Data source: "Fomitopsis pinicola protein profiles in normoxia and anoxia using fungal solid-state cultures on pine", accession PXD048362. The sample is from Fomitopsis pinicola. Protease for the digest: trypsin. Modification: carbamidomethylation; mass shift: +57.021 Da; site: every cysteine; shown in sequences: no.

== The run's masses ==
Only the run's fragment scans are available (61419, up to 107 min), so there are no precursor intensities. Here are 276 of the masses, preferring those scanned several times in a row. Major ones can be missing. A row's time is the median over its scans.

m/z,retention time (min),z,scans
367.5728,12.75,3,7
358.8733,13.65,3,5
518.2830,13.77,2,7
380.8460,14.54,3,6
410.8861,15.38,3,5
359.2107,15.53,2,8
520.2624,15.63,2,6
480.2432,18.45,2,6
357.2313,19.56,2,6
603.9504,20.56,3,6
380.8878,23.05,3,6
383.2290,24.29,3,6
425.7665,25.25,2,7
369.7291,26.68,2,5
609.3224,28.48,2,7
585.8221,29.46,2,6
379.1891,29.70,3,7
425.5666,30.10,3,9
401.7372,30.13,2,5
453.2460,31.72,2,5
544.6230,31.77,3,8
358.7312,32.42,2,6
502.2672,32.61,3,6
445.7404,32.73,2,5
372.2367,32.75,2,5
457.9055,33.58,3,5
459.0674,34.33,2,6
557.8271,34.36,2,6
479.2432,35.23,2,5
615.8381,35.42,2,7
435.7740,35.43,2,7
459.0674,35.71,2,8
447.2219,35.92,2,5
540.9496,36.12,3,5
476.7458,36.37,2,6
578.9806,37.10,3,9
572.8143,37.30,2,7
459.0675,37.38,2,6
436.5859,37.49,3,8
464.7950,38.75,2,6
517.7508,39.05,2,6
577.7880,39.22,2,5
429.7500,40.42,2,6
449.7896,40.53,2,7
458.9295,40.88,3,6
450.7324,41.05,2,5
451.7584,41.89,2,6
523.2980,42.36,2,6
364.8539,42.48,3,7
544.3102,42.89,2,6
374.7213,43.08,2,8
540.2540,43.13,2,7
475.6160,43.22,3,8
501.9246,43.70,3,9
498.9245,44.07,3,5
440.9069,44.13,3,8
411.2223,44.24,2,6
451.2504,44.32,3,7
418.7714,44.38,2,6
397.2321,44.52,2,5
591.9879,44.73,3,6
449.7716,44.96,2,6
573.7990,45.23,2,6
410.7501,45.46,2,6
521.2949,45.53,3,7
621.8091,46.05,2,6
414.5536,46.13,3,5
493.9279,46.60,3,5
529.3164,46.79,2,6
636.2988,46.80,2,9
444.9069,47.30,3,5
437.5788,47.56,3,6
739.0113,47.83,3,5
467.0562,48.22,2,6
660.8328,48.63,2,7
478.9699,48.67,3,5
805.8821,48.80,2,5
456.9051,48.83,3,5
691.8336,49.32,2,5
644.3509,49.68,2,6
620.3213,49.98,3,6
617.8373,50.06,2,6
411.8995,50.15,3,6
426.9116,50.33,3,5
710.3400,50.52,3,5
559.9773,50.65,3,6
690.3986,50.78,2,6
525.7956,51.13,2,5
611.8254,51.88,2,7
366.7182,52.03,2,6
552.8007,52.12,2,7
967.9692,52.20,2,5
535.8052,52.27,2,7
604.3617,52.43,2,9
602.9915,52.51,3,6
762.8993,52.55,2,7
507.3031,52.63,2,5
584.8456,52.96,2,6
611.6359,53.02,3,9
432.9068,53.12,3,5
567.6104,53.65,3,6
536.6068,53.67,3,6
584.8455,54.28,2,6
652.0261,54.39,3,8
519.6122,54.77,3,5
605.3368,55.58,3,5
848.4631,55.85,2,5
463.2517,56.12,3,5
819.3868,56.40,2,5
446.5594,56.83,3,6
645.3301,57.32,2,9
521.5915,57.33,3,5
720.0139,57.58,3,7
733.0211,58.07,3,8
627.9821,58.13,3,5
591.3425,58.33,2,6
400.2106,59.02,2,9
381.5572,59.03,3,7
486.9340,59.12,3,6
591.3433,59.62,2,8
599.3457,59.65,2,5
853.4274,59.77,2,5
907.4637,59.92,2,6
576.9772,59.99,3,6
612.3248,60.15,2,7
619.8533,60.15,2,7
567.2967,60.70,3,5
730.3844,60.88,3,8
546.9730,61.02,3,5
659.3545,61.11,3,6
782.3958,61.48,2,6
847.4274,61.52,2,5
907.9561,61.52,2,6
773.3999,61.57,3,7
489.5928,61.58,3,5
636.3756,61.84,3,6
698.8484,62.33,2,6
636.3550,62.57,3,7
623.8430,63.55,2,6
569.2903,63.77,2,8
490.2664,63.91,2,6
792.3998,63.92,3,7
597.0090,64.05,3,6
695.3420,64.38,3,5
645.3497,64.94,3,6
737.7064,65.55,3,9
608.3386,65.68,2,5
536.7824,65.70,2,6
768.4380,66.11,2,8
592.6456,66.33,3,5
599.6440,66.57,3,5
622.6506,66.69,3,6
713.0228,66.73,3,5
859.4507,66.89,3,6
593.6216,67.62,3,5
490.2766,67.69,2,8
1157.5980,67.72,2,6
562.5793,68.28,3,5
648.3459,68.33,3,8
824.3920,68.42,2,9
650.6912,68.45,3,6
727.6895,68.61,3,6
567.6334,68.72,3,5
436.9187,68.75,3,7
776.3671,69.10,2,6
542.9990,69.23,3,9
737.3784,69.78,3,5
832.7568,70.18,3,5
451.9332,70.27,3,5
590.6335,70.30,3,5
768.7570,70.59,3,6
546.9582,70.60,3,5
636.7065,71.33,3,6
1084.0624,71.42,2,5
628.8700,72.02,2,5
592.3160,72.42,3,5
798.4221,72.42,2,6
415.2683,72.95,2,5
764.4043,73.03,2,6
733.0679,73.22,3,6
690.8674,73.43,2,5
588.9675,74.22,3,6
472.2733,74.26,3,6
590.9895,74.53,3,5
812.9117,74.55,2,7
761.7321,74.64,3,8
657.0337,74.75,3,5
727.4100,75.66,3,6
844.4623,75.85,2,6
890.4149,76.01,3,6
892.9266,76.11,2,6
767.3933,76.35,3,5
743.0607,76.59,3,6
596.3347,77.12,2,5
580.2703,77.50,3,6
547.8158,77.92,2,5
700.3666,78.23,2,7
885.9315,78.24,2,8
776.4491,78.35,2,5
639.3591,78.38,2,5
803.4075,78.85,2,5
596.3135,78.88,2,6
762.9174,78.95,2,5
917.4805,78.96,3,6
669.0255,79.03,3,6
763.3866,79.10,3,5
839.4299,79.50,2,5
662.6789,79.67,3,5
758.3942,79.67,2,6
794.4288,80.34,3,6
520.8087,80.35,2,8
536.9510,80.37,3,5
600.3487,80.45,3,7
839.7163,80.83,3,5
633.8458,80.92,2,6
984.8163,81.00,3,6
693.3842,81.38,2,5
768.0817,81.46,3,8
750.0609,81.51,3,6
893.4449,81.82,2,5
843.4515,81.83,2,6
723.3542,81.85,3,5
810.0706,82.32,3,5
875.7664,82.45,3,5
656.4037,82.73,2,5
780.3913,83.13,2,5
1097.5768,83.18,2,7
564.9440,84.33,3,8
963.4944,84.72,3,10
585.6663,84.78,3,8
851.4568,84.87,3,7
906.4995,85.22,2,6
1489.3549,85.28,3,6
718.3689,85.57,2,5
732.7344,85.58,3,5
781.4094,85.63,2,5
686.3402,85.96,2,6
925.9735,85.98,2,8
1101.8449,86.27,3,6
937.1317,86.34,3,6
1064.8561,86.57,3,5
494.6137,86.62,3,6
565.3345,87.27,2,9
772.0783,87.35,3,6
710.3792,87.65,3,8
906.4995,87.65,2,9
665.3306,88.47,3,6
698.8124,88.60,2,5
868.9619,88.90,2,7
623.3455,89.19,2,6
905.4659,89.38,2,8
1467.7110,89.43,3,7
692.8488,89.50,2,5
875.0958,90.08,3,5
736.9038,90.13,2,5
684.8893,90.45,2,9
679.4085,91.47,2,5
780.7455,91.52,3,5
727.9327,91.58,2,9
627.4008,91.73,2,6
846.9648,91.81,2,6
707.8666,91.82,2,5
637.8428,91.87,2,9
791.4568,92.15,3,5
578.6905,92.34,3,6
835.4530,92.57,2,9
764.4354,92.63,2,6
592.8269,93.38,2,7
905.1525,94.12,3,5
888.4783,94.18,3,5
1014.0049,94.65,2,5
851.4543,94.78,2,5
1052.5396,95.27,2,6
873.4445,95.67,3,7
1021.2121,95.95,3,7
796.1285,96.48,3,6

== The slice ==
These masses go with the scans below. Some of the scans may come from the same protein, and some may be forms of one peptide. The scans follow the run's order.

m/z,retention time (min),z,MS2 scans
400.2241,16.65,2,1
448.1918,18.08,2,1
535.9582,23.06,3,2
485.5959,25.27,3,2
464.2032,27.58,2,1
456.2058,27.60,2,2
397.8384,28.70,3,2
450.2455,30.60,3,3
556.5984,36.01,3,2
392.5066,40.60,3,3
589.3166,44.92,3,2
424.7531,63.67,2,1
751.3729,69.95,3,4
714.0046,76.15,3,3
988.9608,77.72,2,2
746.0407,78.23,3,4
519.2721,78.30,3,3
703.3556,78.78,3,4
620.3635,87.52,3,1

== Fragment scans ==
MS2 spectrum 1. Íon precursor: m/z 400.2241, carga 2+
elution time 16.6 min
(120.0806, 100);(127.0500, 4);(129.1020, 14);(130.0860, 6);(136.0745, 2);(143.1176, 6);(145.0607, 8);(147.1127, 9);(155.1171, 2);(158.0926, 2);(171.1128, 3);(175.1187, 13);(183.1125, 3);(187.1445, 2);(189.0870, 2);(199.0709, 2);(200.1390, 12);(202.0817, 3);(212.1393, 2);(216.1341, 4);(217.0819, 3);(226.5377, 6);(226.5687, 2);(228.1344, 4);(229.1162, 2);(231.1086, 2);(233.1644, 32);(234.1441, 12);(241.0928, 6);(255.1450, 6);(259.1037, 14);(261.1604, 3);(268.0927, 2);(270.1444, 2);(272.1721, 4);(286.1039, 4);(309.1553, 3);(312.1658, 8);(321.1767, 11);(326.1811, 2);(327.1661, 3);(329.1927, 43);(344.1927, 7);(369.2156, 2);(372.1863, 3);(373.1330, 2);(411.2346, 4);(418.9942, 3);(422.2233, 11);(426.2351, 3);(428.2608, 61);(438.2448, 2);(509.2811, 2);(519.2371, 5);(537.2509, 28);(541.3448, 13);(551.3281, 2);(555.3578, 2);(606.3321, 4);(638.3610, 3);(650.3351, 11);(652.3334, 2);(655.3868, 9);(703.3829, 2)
Explained peaks: y1 +R 175.1187 | y2 +P 272.1721 | y3 +G 329.1927 | y4 +V 428.2608 | y5 +I 541.3448 | y6 +N 655.3868 | b2 +GS 145.0607 | b3 +N 259.1037 | b4 +I 372.1863 | y1-NH3 158.0926 | y2-NH3 255.1450 | y3-NH3 312.1658 | y4-NH3 411.2346 | y6-NH3 638.3610 | b2-H2O 127.0500 | b3-H2O 241.0928 | a3 231.1086 | a4 344.1927
Proposed peptides: {"GSNIVGPR": "secure"}

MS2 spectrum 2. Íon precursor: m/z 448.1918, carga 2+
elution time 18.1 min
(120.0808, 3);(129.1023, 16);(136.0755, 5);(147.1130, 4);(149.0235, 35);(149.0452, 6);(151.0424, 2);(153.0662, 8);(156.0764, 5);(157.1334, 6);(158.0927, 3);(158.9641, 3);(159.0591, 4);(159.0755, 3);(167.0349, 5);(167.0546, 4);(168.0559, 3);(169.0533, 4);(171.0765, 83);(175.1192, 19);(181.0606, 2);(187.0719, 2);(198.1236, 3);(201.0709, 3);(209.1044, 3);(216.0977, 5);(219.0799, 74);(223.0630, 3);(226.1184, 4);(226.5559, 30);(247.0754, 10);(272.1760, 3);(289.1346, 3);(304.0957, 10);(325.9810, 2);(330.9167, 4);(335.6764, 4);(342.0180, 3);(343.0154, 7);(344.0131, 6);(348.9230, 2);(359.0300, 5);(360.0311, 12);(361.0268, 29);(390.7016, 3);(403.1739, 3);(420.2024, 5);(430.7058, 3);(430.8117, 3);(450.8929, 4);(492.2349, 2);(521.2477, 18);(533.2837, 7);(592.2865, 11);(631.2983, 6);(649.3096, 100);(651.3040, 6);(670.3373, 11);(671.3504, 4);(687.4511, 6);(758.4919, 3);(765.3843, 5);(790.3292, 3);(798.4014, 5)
Explained peaks: y1 +R 175.1192 | y3 +NM 420.2024 | y4 +T 521.2477 | y5 +A 592.2865 | y6 +G 649.3096 | b2 +DM 247.0754 | b3 +G 304.0957 | y1-NH3 158.0927 | y2-NH3 289.1346 | y3-NH3 403.1739 | y6-H2O 631.2983 | a2 219.0799
Proposed peptides: {"DMGATNMR": "secure"}

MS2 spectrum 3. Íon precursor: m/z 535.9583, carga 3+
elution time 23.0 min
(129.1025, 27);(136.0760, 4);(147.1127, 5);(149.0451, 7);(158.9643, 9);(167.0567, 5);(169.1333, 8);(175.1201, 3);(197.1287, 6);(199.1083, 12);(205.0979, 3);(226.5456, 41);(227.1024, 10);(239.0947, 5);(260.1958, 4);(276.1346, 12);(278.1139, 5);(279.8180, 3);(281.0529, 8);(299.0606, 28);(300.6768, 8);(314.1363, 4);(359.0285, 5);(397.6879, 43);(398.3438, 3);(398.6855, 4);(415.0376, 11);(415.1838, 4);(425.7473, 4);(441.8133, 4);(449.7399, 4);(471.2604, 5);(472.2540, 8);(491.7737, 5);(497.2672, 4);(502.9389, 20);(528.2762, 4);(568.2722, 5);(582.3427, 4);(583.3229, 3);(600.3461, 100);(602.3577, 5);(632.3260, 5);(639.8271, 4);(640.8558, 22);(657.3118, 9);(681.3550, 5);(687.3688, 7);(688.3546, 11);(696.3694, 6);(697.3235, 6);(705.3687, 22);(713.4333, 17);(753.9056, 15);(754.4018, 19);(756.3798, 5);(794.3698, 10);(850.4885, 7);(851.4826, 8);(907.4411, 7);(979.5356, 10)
Explained peaks: y1 +K 147.1127 | y5 600.3461 | y5 2+ 300.6768 | y6 +L 713.4333 | y7 +H 850.4885 | y7 2+ 425.7473 | y8 +E 979.5356 | y11 2+ +STL 640.8558 | y12 2+ +E 705.3687 | y13 2+ +P 753.9056 | y13 3+ 502.9389 | b2 +VP 197.1287 | b7 756.3798 | y1-H2O 129.1025 | y5-H2O 582.3427 | y5-NH3 583.3229 | y12-H2O 2+ 696.3694 | a2 169.1333 | int PES 314.1363 | int PEST 415.1838 | int PESTLE 657.3118 | y13 2+ isotope 754.4018
Proposed peptides: {"VPESTLEHLPAREK": "secure"}

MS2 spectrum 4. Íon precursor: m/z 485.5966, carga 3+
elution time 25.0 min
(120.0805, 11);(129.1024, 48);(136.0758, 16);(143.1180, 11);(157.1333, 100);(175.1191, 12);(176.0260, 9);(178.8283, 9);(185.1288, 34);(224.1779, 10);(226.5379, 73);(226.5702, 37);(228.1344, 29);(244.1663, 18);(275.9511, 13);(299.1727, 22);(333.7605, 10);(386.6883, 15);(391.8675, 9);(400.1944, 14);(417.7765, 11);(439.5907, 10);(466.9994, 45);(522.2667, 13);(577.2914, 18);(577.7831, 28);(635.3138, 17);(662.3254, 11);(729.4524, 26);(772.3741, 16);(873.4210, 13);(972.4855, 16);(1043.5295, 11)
Explained peaks: y2 +PK 244.1663 | y5 +YNN 635.3138 | y6 +H 772.3741 | y6 2+ 386.6883 | y7 +T 873.4210 | y8 +V 972.4855 | y9 +A 1043.5295 | y9 2+ 522.2667 | b2 +AI 185.1288 | y1-H2O 129.1024 | y10-H2O 2+ 577.2914 | y10-NH3 2+ 577.7831 | a2 157.1333 | int VQ 228.1344 | int VQA 299.1727 | imm Y 136.0758
Proposed peptides: {"AIVQAVTHYNNPK": "secure"}

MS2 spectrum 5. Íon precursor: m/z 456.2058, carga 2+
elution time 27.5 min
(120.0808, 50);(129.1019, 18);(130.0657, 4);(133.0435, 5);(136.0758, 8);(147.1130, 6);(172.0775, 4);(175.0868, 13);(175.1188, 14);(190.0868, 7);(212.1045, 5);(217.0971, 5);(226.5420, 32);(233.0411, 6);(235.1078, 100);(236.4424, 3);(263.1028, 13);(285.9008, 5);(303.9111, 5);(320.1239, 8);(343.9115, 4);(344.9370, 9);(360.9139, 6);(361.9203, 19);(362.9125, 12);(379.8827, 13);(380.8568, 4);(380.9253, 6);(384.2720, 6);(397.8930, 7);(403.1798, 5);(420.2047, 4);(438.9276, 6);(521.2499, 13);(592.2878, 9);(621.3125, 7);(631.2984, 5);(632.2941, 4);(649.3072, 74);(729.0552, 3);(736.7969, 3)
Explained peaks: y1 +R 175.1188 | y3 +NM 420.2047 | y4 +T 521.2499 | y5 +A 592.2878 | y6 +G 649.3072 | b2 +DF 263.1028 | b3 +G 320.1239 | y3-NH3 403.1798 | y6-H2O 631.2984 | a2 235.1078 | imm F 120.0808
Proposed peptides: {"DFGATNMR": "secure"}

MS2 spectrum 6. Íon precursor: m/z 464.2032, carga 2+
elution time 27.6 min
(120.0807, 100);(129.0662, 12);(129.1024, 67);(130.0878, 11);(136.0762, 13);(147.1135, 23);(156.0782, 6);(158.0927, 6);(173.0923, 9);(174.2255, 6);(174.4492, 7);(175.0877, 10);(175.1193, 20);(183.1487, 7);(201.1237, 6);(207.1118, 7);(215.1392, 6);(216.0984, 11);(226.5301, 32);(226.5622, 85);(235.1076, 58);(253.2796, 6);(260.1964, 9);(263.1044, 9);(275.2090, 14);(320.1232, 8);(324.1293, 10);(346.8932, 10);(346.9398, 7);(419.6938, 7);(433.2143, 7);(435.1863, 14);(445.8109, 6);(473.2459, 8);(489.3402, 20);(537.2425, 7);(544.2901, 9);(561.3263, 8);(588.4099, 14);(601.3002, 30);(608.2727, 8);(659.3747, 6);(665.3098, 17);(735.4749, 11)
Against scan 5, the neutral mass is about 15.99 Da heavier. The peaks in common include that scan's b2, b3 and y1. Shifted by that mass: that scan's y4 to 537.2425, y5 to 608.2727, y6 to 665.3098.
Explained peaks: y1 +R 175.1193 | y4 +TNM(ox) 537.2425 | y5 +A 608.2727 | y6 +G 665.3098 | b2 +DF 263.1044 | b3 +G 320.1232 | y1-NH3 158.0927 | y4-CH4SO 473.2459 | a2 235.1076 | imm F 120.0807
Proposed peptides: {"DFGATNM(ox)R": "secure"}

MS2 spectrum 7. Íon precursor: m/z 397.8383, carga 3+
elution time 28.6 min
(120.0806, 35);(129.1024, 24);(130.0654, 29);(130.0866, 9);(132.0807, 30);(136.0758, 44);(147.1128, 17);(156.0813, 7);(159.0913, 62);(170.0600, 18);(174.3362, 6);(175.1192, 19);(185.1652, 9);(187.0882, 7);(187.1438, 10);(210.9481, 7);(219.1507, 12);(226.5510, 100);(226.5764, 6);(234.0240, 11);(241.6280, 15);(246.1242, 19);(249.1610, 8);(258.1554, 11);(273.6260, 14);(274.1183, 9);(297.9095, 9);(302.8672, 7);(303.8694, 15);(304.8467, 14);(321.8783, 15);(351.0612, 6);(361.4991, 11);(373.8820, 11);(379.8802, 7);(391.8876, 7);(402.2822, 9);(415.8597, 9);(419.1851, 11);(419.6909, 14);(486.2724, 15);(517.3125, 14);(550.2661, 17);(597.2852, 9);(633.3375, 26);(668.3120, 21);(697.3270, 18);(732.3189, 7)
Explained peaks: y1 +R 175.1192 | y4 2+ +SHM(ox) 273.6260 | y6 +AD 732.3189 | b2 +WS 274.1183 | y2-CH4SO 258.1554 | y4-CH4SO 2+ 241.6280 | y6-CH4SO 668.3120 | a2 246.1242 | imm W 159.0913
Proposed peptides: {"WSWADSHM(ox)R": "secure"}

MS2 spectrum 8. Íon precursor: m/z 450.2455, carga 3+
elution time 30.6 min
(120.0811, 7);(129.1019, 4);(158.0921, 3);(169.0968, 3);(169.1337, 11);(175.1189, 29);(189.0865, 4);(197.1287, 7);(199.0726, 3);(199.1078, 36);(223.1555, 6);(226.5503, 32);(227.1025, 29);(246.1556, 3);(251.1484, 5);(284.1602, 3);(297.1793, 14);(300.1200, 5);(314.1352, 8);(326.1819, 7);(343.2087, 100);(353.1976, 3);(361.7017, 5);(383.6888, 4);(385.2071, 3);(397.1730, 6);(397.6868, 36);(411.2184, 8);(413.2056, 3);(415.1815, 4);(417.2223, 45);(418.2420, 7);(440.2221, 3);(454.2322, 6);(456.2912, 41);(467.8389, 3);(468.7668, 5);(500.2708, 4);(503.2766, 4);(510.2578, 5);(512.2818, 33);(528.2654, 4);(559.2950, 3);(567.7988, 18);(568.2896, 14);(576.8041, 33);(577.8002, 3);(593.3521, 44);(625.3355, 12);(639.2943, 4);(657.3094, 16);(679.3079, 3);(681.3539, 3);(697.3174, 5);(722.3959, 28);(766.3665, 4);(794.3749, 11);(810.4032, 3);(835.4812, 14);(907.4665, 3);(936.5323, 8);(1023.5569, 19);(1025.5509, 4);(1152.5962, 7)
Relative to scan 3, this peptide measures about 257.14 Da lighter. Shared peaks include that scan's b2. Moved by the same mass, divided by the ion's charge: that scan's y5 to 343.2087 (y3 here), y6 to 456.2912 (y4 here), y7 to 593.3521 (y5 here), y7 2+ to 297.1793 (y5 2+ here), y8 to 722.3959 (y6 here).
Explained peaks: y1 +R 175.1189 | y2 +A 246.1556 | y3 +P 343.2087 | y4 +L 456.2912 | y5 +H 593.3521 | y5 2+ 297.1793 | y6 +E 722.3959 | y6 2+ 361.7017 | y7 +L 835.4812 | y7 2+ 418.2420 | y8 +T 936.5323 | y8 2+ 468.7668 | y9 +S 1023.5569 | y9 2+ 512.2818 | y10 +E 1152.5962 | y10 2+ 576.8041 | y11 2+ +P 625.3355 | y11 3+ 417.2223 | b2 +VP 197.1287 | b4 +ES 413.2056 | y1-NH3 158.0921 | y3-NH3 326.1819 | y9-H2O 2+ 503.2766 | y10-H2O 2+ 567.7988 | y10-NH3 2+ 568.2896 | a2 169.1337 | a4 385.2071 | int PA 169.0968 | int ST 189.0865 | int PE-CO 199.1078 | int HL-CO 223.1555 | int PE 227.1025 | int HL 251.1484 | int PES 314.1352 | int PEST 415.1815 | int PESTL 528.2654 | int PESTLE 657.3094
Proposed peptides: {"VPESTLEHLPAR": "secure"}

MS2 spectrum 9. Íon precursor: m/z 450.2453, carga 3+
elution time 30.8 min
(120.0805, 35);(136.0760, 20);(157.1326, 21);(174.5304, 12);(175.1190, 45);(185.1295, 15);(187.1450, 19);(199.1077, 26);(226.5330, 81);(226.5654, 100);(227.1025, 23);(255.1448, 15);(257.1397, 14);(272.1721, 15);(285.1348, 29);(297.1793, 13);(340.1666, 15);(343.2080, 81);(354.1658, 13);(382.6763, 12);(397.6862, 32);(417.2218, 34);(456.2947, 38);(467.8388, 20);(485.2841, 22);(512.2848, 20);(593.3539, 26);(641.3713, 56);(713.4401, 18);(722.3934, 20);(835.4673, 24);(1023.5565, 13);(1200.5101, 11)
Same precursor as scan 8 and at about the same time. The peaks in common include scan 8's y3, y4, y5, y5 2+, y6, y9, y9 2+ and y11 3+.
Explained peaks: y1 +R 175.1190 | y3 +PA 343.2080 | y4 +L 456.2947 | y5 +H 593.3539 | y5 2+ 297.1793 | y6 +E 722.3934 | y9 +STL 1023.5565 | y9 2+ 512.2848 | y11 3+ +PE 417.2218
Proposed peptides: {"VPESTLEHLPAR": "secure"}

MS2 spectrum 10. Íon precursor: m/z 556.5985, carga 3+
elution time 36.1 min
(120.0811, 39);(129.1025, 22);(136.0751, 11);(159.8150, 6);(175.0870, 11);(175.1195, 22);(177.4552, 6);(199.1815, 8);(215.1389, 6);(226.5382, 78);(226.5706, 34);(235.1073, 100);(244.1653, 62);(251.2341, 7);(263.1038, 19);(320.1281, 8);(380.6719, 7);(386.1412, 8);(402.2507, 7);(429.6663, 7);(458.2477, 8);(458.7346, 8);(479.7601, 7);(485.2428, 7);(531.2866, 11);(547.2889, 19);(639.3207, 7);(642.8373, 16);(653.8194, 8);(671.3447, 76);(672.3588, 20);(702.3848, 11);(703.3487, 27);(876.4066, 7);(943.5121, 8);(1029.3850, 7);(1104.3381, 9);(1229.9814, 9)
Against scan 6, the neutral mass is about 740.38 Da heavier. Recurring here: that scan's b2, b3 and y1.
Explained peaks: y1 +R 175.1195 | y4 +GAV 402.2507 | y5 +E 531.2866 | y8 2+ +RLD 458.2477 | y11 2+ +TNM(ox) 639.3207 | y13 2+ +GA 703.3487 | b2 +DF 263.1038 | b3 +G 320.1281 | y13-CH4SO 2+ 671.3447 | a2 235.1073 | imm F 120.0811
Proposed peptides: {"DFGATNM(ox)RLDEGAVR": "secure"}

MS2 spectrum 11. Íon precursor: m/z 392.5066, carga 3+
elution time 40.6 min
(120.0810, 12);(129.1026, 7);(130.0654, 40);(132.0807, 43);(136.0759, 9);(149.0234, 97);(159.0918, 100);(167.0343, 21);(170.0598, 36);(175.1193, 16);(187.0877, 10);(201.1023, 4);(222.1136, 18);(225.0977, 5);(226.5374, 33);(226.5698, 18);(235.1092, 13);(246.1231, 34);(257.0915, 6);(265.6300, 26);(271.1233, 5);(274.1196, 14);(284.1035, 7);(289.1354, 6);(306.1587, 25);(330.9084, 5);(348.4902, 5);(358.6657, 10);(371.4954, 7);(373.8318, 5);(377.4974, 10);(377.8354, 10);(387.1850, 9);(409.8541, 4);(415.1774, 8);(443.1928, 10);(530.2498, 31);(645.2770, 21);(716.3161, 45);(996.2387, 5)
Against scan 7, this peptide measures about 16.00 Da lighter. The peaks in common include scan 7's b2 and y1. Shifted by that mass, divided by the ion's charge: that scan's y4 2+ to 265.6300, y6 to 716.3161.
Explained peaks: y1 +R 175.1193 | y2 +M 306.1587 | y3 2+ +H 222.1136 | y4 +S 530.2498 | y4 2+ 265.6300 | y5 +D 645.2770 | y6 +A 716.3161 | y6 2+ 358.6657 | b2 +WS 274.1196 | y2-NH3 289.1354 | y7-NH3 2+ 443.1928 | a2 246.1231 | int SH 225.0977 | imm W 159.0918
Proposed peptides: {"WSWADSHMR": "secure"}

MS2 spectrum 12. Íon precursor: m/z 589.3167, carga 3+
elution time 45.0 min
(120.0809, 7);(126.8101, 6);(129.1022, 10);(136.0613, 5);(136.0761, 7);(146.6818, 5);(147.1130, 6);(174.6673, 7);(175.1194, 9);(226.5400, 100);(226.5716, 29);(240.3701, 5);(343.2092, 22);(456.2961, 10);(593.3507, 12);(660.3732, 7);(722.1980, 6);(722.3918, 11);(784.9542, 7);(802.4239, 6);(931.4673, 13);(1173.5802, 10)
Against scan 8, this peptide measures about 417.21 Da heavier. Shared peaks include that scan's y1, y3, y4, y5 and y6.
Explained peaks: y1 +R 175.1194 | y3 +PA 343.2092 | y4 +L 456.2961 | y5 +H 593.3507 | y6 +E 722.3918 | b8 931.4673 | b10 +LE 1173.5802 | imm F 120.0809
Proposed peptides: {"NFRVPESTLEHLPAR": "probable"}

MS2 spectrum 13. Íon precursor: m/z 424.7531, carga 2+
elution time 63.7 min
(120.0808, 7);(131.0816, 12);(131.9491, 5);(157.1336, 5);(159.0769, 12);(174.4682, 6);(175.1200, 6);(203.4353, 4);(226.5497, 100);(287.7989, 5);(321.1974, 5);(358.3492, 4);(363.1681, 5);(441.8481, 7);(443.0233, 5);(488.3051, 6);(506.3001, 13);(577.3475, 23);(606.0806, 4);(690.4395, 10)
Explained peaks: y1 +R 175.1200 | y4 +ALF 506.3001 | y5 +A 577.3475 | y6 +L 690.4395 | b2 +SA 159.0769 | a2 131.0816 | imm F 120.0808
Proposed peptides: {"SALAALFR": "secure"}

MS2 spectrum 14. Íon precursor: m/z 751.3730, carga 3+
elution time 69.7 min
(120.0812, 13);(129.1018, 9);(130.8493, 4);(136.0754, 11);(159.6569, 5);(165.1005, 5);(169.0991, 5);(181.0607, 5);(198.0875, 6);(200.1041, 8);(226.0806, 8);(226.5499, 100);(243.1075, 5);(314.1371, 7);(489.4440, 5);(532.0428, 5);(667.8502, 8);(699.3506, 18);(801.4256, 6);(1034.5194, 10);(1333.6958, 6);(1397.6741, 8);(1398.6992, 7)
Explained peaks: y7 801.4256 | y12 1397.6741 | y12 2+ 699.3506 | b2 +QN 243.1075 | y1-H2O 129.1018 | y12-CH4SO 1333.6958 | b2-NH3 226.0806
Proposed peptides: {"QNPDTIVSPPTDWGTVLHM(ox)K": "uncertain"}

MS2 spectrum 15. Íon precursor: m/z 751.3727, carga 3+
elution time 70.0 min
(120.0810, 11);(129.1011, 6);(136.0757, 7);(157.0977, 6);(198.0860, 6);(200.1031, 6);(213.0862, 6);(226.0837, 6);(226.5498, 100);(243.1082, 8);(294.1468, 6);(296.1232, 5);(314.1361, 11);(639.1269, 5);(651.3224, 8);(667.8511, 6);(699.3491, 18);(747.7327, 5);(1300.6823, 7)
Explained peaks: y2 +M(ox)K 294.1468 | y12 2+ 699.3491 | b2 +QN 243.1082 | y1-H2O 129.1011 | b2-NH3 226.0837 | b6-H2O 651.3224
Proposed peptides: {"QNPDTIVSPPTDWGTVLHM(ox)K": "uncertain"}

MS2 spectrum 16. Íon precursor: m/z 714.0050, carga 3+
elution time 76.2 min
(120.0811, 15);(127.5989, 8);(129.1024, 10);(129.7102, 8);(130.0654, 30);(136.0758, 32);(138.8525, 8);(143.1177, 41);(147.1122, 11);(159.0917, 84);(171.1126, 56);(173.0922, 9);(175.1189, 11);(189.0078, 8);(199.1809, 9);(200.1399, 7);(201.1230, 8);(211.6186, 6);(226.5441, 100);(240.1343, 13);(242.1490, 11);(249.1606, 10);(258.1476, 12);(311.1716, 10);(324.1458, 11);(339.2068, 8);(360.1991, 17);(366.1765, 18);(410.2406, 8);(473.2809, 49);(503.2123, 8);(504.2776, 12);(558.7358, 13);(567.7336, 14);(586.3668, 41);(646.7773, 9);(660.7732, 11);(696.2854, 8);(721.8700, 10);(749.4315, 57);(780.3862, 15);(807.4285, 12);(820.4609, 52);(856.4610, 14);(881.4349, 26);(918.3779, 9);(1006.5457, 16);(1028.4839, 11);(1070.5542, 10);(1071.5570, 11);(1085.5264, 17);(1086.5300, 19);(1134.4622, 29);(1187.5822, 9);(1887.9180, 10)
Explained peaks: y1 +R 175.1189 | y3 +QG 360.1991 | y4 +L 473.2809 | y5 +I 586.3668 | y6 +Y 749.4315 | y7 +A 820.4609 | y8 +W 1006.5457 | b3 +DLH 366.1765 | b7 918.3779 | b8 2+ +S 503.2123 | b9 +E 1134.4622 | b9 2+ 567.7336 | b10 2+ +W 660.7732 | b11 2+ +A 696.2854 | a2 201.1230 | int HW 324.1458 | imm Y 136.0758 | imm W 159.0917
Proposed peptides: {"DLHWHNDSEWAYILQGR": "secure"}
Probable second peptide in the scan: GLATGFTFETLDR, charge 2, m/z 714.36; its peaks: b2 171.1126 | b3 242.1490 | y4 504.2776 | y6 780.3862 | y7 881.4349 | y9 1085.5264

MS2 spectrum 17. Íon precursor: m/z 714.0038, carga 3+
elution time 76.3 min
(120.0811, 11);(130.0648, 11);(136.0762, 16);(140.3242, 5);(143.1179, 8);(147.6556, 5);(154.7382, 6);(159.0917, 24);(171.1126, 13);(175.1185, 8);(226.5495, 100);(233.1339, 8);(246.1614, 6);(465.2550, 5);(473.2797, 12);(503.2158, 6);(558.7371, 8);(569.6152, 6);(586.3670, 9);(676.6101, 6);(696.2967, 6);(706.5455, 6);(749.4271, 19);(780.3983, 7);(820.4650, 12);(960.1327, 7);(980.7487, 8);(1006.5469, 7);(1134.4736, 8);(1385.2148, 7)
Same precursor as scan 16 and at about the same time. Recurring here: that scan's b9, b11 2+, y1, y4, y5, y6, y7 and y8.
Explained peaks: y1 +R 175.1185 | y4 +LQG 473.2797 | y5 +I 586.3670 | y6 +Y 749.4271 | y7 +A 820.4650 | y8 +W 1006.5469 | b8 2+ 503.2158 | b9 +E 1134.4736 | b11 2+ +WA 696.2967 | b9-H2O 2+ 558.7371 | imm Y 136.0762 | imm W 159.0917
Proposed peptides: {"DLHWHNDSEWAYILQGR": "probable"}

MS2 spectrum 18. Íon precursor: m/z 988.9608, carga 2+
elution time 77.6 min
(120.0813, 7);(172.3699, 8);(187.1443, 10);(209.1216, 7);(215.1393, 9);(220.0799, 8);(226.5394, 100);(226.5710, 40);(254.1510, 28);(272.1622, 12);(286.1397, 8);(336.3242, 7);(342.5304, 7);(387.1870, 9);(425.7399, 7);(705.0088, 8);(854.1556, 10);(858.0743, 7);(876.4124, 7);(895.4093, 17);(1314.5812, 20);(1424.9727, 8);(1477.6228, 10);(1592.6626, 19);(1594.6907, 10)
Explained peaks: y7 895.4093 | y11 1314.5812 | y12 +Y 1477.6228 | y13 +D 1592.6626 | b2 +IT 215.1393 | b3 +G 272.1622 | b3-H2O 254.1510 | a2 187.1443 | int GID 286.1397 | int TGID 387.1870 | imm F 120.0813
Proposed peptides: {"ITGIDYGAQYFEEDVEK": "probable"}

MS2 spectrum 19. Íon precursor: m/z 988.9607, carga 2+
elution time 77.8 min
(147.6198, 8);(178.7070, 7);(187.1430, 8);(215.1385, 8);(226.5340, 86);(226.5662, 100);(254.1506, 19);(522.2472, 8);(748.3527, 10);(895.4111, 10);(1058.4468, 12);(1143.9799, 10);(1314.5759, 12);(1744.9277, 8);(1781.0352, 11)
The same precursor as scan 18 and at about the same time. Shared peaks include that scan's b2, y7 and y11.
Explained peaks: y7 895.4111 | y8 +Y 1058.4468 | y11 +GAQ 1314.5759 | b2 +IT 215.1385 | b3-H2O 254.1506 | a2 187.1430
Proposed peptides: {"ITGIDYGAQYFEEDVEK": "probable"}

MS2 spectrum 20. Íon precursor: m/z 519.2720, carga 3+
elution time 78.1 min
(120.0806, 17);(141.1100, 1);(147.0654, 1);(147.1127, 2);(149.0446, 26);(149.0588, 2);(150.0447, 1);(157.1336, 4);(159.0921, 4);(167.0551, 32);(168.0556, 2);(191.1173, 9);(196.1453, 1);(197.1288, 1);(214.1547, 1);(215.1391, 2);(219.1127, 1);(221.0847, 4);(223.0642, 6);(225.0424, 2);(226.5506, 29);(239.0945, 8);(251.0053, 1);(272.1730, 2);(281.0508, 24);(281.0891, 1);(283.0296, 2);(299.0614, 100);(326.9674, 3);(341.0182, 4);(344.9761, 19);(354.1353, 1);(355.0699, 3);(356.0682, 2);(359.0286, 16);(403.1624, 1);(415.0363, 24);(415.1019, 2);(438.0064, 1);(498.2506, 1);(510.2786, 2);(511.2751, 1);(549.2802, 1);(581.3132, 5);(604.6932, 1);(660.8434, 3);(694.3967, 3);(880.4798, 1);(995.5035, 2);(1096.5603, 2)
Explained peaks: y2 +PR 272.1730 | y4 +HT 510.2786 | y5 +A 581.3132 | y6 +L 694.3967 | y7 +W 880.4798 | y8 +D 995.5035 | y8 2+ 498.2506 | y9 +T 1096.5603 | b2 +AF 219.1127 | y11-NH3 2+ 660.8434 | a2 191.1173 | imm F 120.0806 | imm W 159.0921
Proposed peptides: {"AFQLTDWLAHTPR": "probable"}

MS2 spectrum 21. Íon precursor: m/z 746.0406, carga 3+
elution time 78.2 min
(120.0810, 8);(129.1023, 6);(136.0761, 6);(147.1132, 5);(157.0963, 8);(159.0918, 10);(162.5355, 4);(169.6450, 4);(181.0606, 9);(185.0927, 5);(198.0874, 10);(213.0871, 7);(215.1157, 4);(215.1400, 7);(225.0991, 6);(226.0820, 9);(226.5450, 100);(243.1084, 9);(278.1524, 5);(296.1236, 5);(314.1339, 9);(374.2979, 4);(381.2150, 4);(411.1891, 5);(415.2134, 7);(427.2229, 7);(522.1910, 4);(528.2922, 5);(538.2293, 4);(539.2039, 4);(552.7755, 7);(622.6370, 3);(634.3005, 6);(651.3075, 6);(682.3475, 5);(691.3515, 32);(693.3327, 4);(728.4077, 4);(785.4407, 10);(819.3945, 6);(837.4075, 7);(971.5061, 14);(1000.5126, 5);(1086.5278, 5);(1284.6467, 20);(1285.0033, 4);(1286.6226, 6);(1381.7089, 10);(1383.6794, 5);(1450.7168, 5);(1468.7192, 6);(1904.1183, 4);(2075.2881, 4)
Explained peaks: y1 +K 147.1132 | y2 +M 278.1524 | y3 +H 415.2134 | y4 +L 528.2922 | y6 +TV 728.4077 | y7 +G 785.4407 | y8 +W 971.5061 | y9 +D 1086.5278 | y11 +PT 1284.6467 | y12 +P 1381.7089 | y12 2+ 691.3515 | y13 +S 1468.7192 | b2 +QN 243.1084 | y1-H2O 129.1023 | y11-NH3 2+ 634.3005 | y12-H2O 2+ 682.3475 | y13-H2O 1450.7168 | b2-H2O 225.0991 | b2-NH3 226.0820 | b5-H2O 538.2293 | b5-NH3 539.2039 | b6-H2O 651.3075 | b8-H2O 837.4075 | a2 215.1157 | int SP-CO 157.0963 | int SP 185.0927 | int PD 213.0871 | int TI 215.1400 | int PDT-H2O 296.1236 | int PDT 314.1339 | int VSPP 381.2150 | int PPTD 411.1891 | imm W 159.0918
Proposed peptides: {"QNPDTIVSPPTDWGTVLHMK": "secure"}

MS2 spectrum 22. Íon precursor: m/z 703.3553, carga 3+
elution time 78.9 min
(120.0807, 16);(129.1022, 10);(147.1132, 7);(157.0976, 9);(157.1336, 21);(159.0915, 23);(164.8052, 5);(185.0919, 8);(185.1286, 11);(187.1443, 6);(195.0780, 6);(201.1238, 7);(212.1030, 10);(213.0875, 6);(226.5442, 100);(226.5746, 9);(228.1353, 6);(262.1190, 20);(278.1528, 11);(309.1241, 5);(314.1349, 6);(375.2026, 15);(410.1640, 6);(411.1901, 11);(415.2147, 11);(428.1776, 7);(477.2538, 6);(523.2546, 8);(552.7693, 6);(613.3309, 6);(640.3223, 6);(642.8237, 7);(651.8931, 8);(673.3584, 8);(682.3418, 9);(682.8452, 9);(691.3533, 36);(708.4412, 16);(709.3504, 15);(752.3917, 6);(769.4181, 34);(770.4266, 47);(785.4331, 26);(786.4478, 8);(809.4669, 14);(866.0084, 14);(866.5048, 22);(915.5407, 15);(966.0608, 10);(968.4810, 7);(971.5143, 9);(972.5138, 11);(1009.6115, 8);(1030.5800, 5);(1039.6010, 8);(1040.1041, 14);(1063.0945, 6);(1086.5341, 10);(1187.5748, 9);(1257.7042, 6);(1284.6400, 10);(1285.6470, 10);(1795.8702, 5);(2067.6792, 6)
Against scan 21, the neutral mass is about 128.06 Da lighter. Recurring here: scan 21's y1, y2, y3, y7, y8, y9, y11 and y12 2+.
Explained peaks: y1 +K 147.1132 | y2 +M 278.1528 | y3 +H 415.2147 | y7 785.4331 | y8 +W 971.5143 | y9 +D 1086.5341 | y11 +PT 1284.6400 | y11 2+ 642.8237 | y12 2+ +P 691.3533 | b2 +NP 212.1030 | b4 +DT 428.1776 | y1-H2O 129.1022 | y8-H2O 2+ 477.2538 | y12-H2O 2+ 682.3418 | b2-NH3 195.0780 | b4-H2O 410.1640 | b5-H2O 523.2546 | b7-H2O 709.3504 | int PDT 314.1349 | int PPTD 411.1901 | imm W 159.0915 | y12-H2O 2+ isotope 682.8452 | y8 isotope 972.5138 | y11 isotope 1285.6470
Proposed peptides: {"NPDTIVSPPTDWGTVLHMK": "secure"}

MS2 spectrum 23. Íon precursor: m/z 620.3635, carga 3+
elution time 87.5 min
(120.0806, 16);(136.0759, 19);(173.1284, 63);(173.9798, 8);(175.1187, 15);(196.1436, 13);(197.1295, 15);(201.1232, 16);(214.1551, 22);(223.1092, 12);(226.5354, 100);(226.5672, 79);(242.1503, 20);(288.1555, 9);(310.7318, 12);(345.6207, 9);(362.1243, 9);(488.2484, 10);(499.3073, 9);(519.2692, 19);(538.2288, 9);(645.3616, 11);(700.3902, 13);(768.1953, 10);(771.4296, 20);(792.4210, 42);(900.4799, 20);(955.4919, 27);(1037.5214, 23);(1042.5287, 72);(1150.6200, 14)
Explained peaks: y1 +R 175.1187 | y4 +ESP 488.2484 | y6 +VI 700.3902 | y7 +A 771.4296 | y8 +E 900.4799 | y9 +H 1037.5214 | y9 2+ 519.2692 | y10 +L 1150.6200 | b2 +QI 242.1503 | a2 214.1551
Proposed peptides: {"QILLQILHEAVIESPR": "secure"}

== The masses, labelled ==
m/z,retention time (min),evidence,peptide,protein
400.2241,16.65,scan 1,GSNIVGPR,Bicupin oxalate decarboxylase/oxidase (S8DYG2)
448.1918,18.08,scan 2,DMGATNMR,a variant or close relative of Bicupin oxalate decarboxylase/oxidase (S8DYG2)
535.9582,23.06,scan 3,VPESTLEHLPAREK,Bicupin oxalate decarboxylase/oxidase (S8DYG2)
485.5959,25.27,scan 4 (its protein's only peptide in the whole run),AIVQAVTHYNNPK,pyridoxal 5'-phosphate synthase (glutamine hydrolyzing) (A0A165Q5B5) (rests on one peptide)
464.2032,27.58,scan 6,DFGATNM(ox)R,Bicupin oxalate decarboxylase/oxidase (S8DYG2)
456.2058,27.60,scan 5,DFGATNMR,Bicupin oxalate decarboxylase/oxidase (S8DYG2)
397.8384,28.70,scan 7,WSWADSHM(ox)R,Bicupin oxalate decarboxylase/oxidase (S8DYG2)
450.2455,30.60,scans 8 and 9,VPESTLEHLPAR,Bicupin oxalate decarboxylase/oxidase (S8DYG2)
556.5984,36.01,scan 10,DFGATNM(ox)RLDEGAVR,Bicupin oxalate decarboxylase/oxidase (S8DYG2)
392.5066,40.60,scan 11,WSWADSHMR,Bicupin oxalate decarboxylase/oxidase (S8DYG2)
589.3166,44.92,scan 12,NFRVPESTLEHLPAR,Bicupin oxalate decarboxylase/oxidase (S8DYG2)
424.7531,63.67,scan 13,SALAALFR,Uncharacterized protein (S8G2F5)
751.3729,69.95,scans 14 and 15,QNPDTIVSPPTDWGTVLHM(ox)K (uncertain),"Bicupin oxalate decarboxylase/oxidase (S8DYG2), if the peptide is right"
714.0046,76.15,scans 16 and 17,DLHWHNDSEWAYILQGR,Bicupin oxalate decarboxylase/oxidase (S8DYG2)
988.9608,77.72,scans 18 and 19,ITGIDYGAQYFEEDVEK,Bicupin oxalate decarboxylase/oxidase (S8DYG2)
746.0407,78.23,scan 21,QNPDTIVSPPTDWGTVLHMK,Bicupin oxalate decarboxylase/oxidase (S8DYG2)
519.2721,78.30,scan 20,AFQLTDWLAHTPR,Bicupin oxalate decarboxylase/oxidase (S8DYG2)
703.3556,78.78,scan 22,NPDTIVSPPTDWGTVLHMK,Bicupin oxalate decarboxylase/oxidase (S8DYG2)
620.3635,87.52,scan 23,QILLQILHEAVIESPR,Uncharacterized protein (S8G2F5)

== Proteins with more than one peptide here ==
- Scans 1, 2, 3, 5, 6, 7, 8, 9, 10, 11, 12, 16, 17, 18, 19, 20, 21 and 22: 13 peptides of Bicupin oxalate decarboxylase/oxidase (FOMPIDRAFT_130834, S8DYG2, Fomitopsis schrenkii) or of its close relatives. Scans 14 and 15 may belong here too.
- Scans 13 and 23: 2 peptides of Uncharacterized protein (FOMPIDRAFT_1021769, S8G2F5, Fomitopsis schrenkii). These scans cover residues 86-93 and 282-297 of its 906 residues.